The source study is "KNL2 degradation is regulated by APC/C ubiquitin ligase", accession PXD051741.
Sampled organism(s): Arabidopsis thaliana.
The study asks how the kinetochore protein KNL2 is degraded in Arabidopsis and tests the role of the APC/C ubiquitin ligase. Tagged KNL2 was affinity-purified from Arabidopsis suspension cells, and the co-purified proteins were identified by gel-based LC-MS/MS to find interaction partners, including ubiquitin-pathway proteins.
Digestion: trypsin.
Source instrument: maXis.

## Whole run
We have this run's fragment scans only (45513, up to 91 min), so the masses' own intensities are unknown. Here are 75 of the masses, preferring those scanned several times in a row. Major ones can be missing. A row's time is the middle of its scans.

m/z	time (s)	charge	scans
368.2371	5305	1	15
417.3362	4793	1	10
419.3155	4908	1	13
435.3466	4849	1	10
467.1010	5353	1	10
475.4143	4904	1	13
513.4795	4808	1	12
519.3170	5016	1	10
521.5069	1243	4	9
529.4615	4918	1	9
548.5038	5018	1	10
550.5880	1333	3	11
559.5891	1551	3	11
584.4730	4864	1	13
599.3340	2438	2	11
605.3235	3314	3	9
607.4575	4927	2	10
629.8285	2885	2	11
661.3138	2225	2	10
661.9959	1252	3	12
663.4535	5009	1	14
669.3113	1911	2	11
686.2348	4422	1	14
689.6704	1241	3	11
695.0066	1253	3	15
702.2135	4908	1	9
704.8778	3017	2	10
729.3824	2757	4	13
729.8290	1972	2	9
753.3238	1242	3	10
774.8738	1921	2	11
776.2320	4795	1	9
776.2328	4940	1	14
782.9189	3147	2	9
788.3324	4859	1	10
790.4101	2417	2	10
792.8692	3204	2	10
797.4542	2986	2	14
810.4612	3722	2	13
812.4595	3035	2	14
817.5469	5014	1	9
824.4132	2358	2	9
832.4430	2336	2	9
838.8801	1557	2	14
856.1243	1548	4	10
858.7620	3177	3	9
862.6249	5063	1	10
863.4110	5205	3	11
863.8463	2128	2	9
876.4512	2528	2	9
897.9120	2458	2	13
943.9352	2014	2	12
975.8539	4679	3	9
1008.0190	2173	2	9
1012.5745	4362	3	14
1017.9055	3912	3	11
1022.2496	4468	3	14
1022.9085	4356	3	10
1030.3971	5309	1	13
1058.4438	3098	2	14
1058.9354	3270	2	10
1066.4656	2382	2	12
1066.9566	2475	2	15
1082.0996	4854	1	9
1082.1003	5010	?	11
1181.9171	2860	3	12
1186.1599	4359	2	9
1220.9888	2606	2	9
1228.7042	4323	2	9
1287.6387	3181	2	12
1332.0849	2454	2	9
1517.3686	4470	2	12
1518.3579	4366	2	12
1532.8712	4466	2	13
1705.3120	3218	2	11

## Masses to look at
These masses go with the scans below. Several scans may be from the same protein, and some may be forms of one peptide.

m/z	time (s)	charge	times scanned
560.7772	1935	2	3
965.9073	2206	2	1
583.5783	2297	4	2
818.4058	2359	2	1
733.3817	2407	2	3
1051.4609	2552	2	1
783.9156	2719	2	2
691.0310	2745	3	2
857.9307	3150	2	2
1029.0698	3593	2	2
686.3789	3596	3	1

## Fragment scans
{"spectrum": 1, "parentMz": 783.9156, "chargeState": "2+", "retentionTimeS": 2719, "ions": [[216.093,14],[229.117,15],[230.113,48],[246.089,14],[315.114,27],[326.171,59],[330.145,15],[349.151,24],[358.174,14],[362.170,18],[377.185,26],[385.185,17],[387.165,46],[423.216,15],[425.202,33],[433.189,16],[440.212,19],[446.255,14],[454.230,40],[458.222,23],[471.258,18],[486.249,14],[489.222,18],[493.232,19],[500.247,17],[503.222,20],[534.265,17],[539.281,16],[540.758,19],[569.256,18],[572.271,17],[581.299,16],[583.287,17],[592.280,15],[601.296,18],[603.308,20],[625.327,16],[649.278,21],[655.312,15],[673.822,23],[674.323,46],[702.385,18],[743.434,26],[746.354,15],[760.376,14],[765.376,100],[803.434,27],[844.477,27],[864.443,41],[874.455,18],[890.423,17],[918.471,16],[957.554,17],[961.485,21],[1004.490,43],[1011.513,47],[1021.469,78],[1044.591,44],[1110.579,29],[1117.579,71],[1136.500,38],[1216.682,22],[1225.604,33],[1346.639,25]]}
Annotation: y7 (743.434), y8 +T (844.477), y9 +L (957.554), y10 +S (1044.591), y12 +TA (1216.682), b4-H2O (433.189)
Peptide: AMFTASLTPEIISGK isolated at M+1
Probability: 80%
Lower-ranked matches: other 20%

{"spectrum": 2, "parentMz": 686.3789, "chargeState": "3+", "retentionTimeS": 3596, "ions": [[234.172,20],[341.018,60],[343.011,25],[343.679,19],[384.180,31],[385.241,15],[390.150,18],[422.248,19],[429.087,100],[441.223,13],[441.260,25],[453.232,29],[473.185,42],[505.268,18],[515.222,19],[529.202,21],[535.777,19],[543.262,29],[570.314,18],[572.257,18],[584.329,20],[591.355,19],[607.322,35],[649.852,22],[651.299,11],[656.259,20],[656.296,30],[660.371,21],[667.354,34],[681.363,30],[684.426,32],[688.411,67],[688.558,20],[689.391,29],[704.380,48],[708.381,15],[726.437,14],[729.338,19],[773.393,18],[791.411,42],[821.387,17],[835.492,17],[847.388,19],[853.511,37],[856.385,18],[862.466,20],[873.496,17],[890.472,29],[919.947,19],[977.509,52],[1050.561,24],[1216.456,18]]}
Annotation: y5 (607.322), y6 +P (704.380), y7 +S (791.411), y8 +V (890.472), y9 +S (977.509), b5 (584.329), b8 +IGV (853.511), y7-H2O (773.393), b4-H2O (453.232), b8-H2O (835.492)
Peptide: ELIDLIGVVQSVSPTMSIR
Probability: 90%

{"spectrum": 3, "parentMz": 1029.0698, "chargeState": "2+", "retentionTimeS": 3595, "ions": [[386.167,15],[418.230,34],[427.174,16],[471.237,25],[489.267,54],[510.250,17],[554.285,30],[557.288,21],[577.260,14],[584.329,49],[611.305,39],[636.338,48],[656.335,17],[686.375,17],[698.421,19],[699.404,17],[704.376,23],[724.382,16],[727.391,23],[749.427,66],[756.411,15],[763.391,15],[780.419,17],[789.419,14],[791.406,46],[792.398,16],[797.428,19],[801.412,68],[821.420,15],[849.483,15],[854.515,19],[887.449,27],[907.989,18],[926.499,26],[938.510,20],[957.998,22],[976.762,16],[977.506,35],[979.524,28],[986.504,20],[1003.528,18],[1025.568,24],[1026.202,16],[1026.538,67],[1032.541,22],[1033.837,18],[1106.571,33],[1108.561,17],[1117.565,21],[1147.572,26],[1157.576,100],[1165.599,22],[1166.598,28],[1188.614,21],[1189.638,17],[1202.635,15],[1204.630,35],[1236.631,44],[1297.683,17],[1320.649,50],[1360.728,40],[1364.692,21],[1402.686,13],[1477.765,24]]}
Same neutral mass as scan 2, at another charge and at about the same time. The peaks in common include that scan's b5, y6, y7 and y9.
Annotation: y6 (704.376), y7 +S (791.406), y9 +SV (977.506), y11 +VQ (1204.630), y13 +GV (1360.728), b4 (471.237), b5 +L (584.329)
Peptide: ELIDLIGVVQSVSPTMSIR
Probability: 90%

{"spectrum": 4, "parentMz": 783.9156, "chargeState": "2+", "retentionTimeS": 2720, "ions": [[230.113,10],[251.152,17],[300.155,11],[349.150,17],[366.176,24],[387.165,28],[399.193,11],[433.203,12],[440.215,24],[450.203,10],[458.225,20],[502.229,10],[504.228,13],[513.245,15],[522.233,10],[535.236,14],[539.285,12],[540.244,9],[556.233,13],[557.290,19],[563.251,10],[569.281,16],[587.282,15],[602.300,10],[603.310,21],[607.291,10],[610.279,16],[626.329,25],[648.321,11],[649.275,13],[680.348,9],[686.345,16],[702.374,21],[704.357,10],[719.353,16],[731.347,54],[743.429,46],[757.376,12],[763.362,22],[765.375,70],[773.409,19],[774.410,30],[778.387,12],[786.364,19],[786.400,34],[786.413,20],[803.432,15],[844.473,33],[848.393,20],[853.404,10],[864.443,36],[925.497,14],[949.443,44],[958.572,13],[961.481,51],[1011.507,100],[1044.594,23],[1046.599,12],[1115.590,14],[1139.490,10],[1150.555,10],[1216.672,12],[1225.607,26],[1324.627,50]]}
Annotation: y7 (743.429), y8 +T (844.473), y10 +SL (1044.594), y12 +TA (1216.672), b5 (522.233), b5-H2O (504.228), precursor-H2O^2 (774.410)
Peptide: AMFTASLTPEIISGK isolated at M+1
Probability: 60%
Lower-ranked matches: other 40%

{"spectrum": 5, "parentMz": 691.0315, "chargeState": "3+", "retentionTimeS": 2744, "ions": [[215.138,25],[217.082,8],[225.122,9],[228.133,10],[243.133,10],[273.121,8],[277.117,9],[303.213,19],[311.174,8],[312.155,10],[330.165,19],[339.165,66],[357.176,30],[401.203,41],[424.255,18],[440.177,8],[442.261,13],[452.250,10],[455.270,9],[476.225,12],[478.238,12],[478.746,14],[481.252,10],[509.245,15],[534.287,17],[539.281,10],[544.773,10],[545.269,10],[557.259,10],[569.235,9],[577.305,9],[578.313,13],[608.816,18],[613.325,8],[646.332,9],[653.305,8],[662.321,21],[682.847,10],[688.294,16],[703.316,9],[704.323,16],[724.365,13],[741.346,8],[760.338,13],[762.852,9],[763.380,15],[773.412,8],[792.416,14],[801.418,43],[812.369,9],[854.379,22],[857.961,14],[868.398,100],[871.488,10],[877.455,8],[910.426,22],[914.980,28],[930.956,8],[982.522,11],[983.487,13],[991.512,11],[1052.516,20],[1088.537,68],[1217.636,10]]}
Annotation: y5 (662.321), y6 +T (763.380), y9 +PDL (1088.537), y9^2 (544.773), y10^2 +K (608.816), y14^2 (801.418), y15^2 +L (857.961), y16^2 +N (914.980), b2 +EL (243.133), b3 +N (357.176), y14-H2O^2 (792.416), b2-H2O (225.122), b3-H2O (339.165), b4-H2O (452.250), b5-H2O (539.281), b7-H2O (724.365), a2 (215.138), int(SNA) (273.121), int(DLT-H2O) (312.155), int(DLT) (330.165)
Peptide: ELNLSNAIKPDLTEWTAR
Probability: 90%

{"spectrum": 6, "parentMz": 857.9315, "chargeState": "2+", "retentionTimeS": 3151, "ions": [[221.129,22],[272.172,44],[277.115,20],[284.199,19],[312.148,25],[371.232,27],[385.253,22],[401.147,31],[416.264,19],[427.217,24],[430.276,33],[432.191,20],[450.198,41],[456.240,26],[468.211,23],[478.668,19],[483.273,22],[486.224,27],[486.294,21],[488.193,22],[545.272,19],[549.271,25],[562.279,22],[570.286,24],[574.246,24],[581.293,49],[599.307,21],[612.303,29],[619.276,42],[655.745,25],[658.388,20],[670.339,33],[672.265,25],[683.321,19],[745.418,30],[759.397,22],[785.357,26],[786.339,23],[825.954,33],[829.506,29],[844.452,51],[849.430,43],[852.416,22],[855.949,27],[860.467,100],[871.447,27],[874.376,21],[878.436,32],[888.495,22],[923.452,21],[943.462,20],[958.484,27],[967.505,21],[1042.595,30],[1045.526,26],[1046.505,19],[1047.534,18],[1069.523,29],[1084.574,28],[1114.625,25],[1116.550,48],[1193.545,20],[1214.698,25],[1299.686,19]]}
Annotation: y7 (871.447), y8 +S (958.484), y9 +S (1045.526), y10 +A (1116.550), b5 (486.224), b6 +L (599.307), b7 +A (670.339), b5-H2O (468.211), b6-H2O (581.293), precursor-NH3^2 (849.430)
Peptide: [Gln->pyro-Glu]-QLSSSLASSGYDLIYK
Probability: 90%

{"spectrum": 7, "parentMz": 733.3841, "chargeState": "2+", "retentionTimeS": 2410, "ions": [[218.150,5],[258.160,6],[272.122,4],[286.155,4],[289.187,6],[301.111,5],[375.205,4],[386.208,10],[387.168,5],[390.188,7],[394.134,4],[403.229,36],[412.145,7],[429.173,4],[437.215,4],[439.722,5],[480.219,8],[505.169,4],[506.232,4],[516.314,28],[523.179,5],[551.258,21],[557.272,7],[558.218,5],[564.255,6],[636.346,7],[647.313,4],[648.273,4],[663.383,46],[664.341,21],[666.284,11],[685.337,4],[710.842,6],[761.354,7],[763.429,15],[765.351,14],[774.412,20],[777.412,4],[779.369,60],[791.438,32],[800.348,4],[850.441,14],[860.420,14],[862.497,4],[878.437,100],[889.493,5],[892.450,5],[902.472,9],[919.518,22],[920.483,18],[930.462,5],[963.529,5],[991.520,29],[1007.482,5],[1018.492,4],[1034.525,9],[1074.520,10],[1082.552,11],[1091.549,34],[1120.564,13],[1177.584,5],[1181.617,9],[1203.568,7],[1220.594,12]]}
Annotation: y7 (763.429), y8 +V (862.497), y9 +G (919.518), b3 +VGD (272.122)
Peptide: VGDFQGVSLSTISR
Probability: 90%

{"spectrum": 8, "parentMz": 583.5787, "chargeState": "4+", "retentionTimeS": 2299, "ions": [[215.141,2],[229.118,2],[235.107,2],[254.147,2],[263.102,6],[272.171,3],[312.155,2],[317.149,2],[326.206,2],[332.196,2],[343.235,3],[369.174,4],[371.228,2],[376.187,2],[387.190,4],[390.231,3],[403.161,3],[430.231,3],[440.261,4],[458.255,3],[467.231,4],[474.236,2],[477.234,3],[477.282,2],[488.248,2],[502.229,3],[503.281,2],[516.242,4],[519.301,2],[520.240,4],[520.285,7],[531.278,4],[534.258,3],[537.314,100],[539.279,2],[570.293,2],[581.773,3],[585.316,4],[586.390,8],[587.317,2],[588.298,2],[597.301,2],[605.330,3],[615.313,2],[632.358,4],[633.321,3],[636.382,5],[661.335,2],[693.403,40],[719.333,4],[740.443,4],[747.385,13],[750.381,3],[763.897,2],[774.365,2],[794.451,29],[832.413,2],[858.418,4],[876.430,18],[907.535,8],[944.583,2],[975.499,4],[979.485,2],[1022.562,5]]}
Annotation: y5 (586.390), y9 (944.583), b4 (467.231), b7 +PVS (750.381), a2 (215.141)
Peptide: LEHSPVSPLNDVVSTGITLKPK
Probability: 60%
Lower-ranked matches: other 40%

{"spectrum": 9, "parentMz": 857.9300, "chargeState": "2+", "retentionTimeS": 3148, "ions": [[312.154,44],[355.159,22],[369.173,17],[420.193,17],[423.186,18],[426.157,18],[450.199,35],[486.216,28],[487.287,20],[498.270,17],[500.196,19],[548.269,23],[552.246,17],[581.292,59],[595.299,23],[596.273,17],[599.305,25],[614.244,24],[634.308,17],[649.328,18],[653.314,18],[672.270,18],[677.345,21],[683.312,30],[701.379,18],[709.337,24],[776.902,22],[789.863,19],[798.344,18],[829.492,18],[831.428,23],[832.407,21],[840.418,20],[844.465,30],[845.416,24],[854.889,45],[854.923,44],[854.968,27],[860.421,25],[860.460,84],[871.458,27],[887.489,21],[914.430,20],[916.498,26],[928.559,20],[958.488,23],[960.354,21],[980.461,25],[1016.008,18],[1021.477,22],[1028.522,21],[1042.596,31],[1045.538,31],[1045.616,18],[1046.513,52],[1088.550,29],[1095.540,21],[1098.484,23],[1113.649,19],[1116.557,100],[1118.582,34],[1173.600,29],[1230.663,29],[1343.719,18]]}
The same precursor as scan 6 and at about the same time. Recurring here: that scan's b5, b6, y7, y8 and y10.
Annotation: y7 (871.458), y8 +S (958.488), y10 +AS (1116.557), b3 +[Gln->pyro-Glu]-QLS (312.154), b5 +SS (486.216), b6 +L (599.305), b6-H2O (581.292), b7-NH3 (653.314)
Peptide: [Gln->pyro-Glu]-QLSSSLASSGYDLIYK
Probability: 90%

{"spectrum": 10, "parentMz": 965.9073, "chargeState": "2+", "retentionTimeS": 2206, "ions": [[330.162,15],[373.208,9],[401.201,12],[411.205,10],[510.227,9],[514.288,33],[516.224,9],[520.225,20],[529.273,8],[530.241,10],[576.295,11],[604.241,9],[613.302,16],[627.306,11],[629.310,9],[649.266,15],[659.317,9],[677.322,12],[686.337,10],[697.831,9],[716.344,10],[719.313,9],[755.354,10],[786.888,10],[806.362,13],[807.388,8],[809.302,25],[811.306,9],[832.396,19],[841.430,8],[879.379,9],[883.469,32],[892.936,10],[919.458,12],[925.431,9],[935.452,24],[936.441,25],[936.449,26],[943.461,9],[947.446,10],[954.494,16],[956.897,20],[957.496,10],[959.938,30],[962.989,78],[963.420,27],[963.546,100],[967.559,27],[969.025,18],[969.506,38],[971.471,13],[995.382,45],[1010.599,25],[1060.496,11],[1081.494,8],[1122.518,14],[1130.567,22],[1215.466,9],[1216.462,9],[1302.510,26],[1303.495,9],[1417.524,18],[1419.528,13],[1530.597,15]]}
Annotation: y4 (520.225), y5 +E (649.266), y6 +C[Carbamidomethyl] (809.302), y7 +W (995.382), y9 +GY (1215.466), y10 +S (1302.510), y11 +D (1417.524), y12 +L (1530.597), b3 +VTE (330.162), b4 +A (401.201), b5 +L (514.288), b6 +D (629.310), b7 +S (716.344), b9 +GY (936.441), b10 +W (1122.518), b8-H2O (755.354), a4 (373.208), precursor-H2O^2 (956.897), y9 iso1 (1216.462)
Peptide: VTEALDSGYWC[Carbamidomethyl]EGC[Carbamidomethyl]QR
Probability: 99%

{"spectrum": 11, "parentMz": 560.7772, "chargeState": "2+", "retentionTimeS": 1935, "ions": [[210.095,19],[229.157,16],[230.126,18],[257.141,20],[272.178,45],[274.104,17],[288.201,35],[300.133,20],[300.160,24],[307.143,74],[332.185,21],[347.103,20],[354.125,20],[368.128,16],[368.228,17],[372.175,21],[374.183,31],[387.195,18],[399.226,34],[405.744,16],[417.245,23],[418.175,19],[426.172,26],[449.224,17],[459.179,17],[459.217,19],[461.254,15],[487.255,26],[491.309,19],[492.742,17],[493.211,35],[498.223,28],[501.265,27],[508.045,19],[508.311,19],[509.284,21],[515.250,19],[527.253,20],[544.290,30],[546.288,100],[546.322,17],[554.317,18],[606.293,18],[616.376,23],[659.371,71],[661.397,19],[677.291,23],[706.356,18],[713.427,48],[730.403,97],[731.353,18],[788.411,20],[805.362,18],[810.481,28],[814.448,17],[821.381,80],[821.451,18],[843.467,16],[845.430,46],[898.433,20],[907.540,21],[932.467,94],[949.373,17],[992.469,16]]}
Annotation: y2 +LR (288.201), y3 +E (417.245), y4 +E (546.288), y5 +L (659.371), y6 +A (730.403), y7 +D (845.430), y8 +S (932.467), int(SDA) (274.104), int(LEE) (372.175)
Peptide: STSDALEELR
Probability: 99%

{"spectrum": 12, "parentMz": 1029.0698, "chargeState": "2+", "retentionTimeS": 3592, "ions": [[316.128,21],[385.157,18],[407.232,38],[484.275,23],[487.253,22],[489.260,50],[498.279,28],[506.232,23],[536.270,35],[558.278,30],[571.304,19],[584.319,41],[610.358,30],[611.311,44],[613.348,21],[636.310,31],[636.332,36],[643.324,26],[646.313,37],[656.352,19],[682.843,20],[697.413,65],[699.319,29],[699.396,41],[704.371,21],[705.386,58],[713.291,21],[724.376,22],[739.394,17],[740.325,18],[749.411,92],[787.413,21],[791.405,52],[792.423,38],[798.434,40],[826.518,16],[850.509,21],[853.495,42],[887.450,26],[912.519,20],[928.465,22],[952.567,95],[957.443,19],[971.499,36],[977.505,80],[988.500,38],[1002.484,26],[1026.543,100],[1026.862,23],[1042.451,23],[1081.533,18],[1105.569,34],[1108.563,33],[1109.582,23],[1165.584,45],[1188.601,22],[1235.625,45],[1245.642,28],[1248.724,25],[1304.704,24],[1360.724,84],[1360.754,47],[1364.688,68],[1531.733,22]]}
The same precursor as scan 3 and at about the same time. Recurring here: scan 3's b5, y6, y7, y9 and y13.
Annotation: y6 (704.371), y7 +S (791.405), y9 +SV (977.505), y9^2 (489.260), y10 +Q (1105.569), y13 +GVV (1360.724), b5 (584.319), b6 +I (697.413), b8 +GV (853.495), b9 +V (952.567), b12-H2O (1248.724)
Peptide: ELIDLIGVVQSVSPTMSIR
Probability: 85%
Lower-ranked matches: other 15%

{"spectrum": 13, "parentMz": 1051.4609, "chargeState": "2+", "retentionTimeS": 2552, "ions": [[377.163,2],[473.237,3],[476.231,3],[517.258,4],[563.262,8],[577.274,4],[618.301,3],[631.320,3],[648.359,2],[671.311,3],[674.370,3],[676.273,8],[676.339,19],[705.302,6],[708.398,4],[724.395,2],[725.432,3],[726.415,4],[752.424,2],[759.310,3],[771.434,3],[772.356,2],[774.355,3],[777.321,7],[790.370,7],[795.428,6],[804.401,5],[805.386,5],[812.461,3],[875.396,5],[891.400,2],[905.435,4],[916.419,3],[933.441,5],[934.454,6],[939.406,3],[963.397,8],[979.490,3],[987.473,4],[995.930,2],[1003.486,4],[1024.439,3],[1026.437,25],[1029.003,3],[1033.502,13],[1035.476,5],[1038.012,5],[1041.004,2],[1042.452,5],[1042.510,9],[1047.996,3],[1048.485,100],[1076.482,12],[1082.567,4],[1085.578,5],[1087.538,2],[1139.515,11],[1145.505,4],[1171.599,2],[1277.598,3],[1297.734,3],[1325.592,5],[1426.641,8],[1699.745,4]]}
Annotation: y4 (476.231), y6 +ND (705.302), y8 +SF (939.406), y9 +S (1026.437), y10 +I (1139.515), y11 +W (1325.592), y12 +T (1426.641), y15 +SGE (1699.745), b7 (676.273), b8 +T (777.321), b9 +W (963.397), b10 +I (1076.482), b8-H2O (759.310), b11-H2O (1145.505), a10 (1048.485), precursor-H2O^2 (1042.452)
Peptide: VTDSSGETWISSFNDEAEK
Probability: 90%

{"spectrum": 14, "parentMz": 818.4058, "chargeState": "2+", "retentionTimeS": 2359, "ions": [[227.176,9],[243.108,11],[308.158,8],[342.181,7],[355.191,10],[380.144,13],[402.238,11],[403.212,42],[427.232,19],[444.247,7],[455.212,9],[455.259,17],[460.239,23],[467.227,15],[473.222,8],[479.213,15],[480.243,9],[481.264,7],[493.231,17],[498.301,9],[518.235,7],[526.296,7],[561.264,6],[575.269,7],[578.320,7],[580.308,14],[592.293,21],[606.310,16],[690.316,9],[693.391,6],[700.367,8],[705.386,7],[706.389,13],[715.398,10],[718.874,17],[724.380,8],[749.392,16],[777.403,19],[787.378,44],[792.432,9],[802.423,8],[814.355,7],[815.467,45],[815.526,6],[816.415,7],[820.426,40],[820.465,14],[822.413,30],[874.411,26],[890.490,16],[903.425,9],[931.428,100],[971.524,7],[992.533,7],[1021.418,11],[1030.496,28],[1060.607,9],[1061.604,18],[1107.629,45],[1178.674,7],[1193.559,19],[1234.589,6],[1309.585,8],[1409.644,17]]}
Annotation: y3 +PMR (403.212), y4 +D (518.235), y6 +AT (690.316), y7 +P (787.378), y8 +S (874.411), y9 +G (931.428), y10 +V (1030.496), y11 +Y (1193.559), y13 +TD (1409.644), b2 +II (227.176), b5 +TDY (606.310), b6 +V (705.386), a5 (578.320), int(TDY) (380.144), int(TDYV) (479.213), int(ITDY) (493.231)
Peptide: IITDYVGSPATDPMR
Probability: 99%

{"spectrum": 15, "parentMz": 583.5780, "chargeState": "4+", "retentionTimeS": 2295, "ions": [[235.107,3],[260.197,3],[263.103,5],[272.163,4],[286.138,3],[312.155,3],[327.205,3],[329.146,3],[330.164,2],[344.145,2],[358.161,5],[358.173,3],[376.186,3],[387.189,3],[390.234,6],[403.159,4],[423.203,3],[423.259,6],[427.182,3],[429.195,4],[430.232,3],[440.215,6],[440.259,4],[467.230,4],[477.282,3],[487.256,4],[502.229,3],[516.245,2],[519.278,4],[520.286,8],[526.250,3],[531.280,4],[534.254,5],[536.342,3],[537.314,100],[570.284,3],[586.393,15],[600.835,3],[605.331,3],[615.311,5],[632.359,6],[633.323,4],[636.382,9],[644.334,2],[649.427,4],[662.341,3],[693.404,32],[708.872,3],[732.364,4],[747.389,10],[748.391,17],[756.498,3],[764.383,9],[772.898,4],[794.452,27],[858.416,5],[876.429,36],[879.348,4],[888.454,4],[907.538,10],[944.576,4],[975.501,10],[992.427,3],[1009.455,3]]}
Annotation: y5 (586.393), y7 +GI (756.498), y9 +ST (944.576), b4 (467.230), b7-H2O (732.364)
Peptide: LEHSPVSPLNDVVSTGITLKPK
Probability: 60%
Lower-ranked matches: other 40%

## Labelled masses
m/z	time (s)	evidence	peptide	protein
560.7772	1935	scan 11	STSDALEELR	ATG13A
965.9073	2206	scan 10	VTEALDSGYWC[Carbamidomethyl]EGC[Carbamidomethyl]QR	RPA1D
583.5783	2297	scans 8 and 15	LEHSPVSPLNDVVSTGITLKPK (uncertain)	RPA1D, if the peptide is right
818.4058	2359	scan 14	IITDYVGSPATDPMR	ATG13A
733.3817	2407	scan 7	VGDFQGVSLSTISR	RPA1D
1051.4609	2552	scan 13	VTDSSGETWISSFNDEAEK	RPA1D
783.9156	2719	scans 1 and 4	AMFTASLTPEIISGK isolated at M+1 (uncertain)	RPA1D, if the peptide is right
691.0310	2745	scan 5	ELNLSNAIKPDLTEWTAR	CTP synthase (A0A5S9XBQ0)
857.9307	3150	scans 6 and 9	[Gln->pyro-Glu]-QLSSSLASSGYDLIYK	ATG13A
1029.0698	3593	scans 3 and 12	ELIDLIGVVQSVSPTMSIR	RPA1D
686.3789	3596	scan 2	ELIDLIGVVQSVSPTMSIR	RPA1D

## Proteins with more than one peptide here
- Scans 2, 3, 7, 10, 12 and 13: 4 peptides of Replication protein A 70 kDa DNA-binding subunit D (RPA1D, Q9FME0). These scans cover residues 315-333, 389-402, 499-514 and 529-547 of its 629 residues. Scans 1, 4, 8 and 15 may belong here too.
- Scans 6, 9, 11 and 14: 3 peptides of Autophagy-related protein 13a (ATG13A, Q9SCK0). These scans cover residues 170-185, 241-255 and 571-580 of its 603 residues.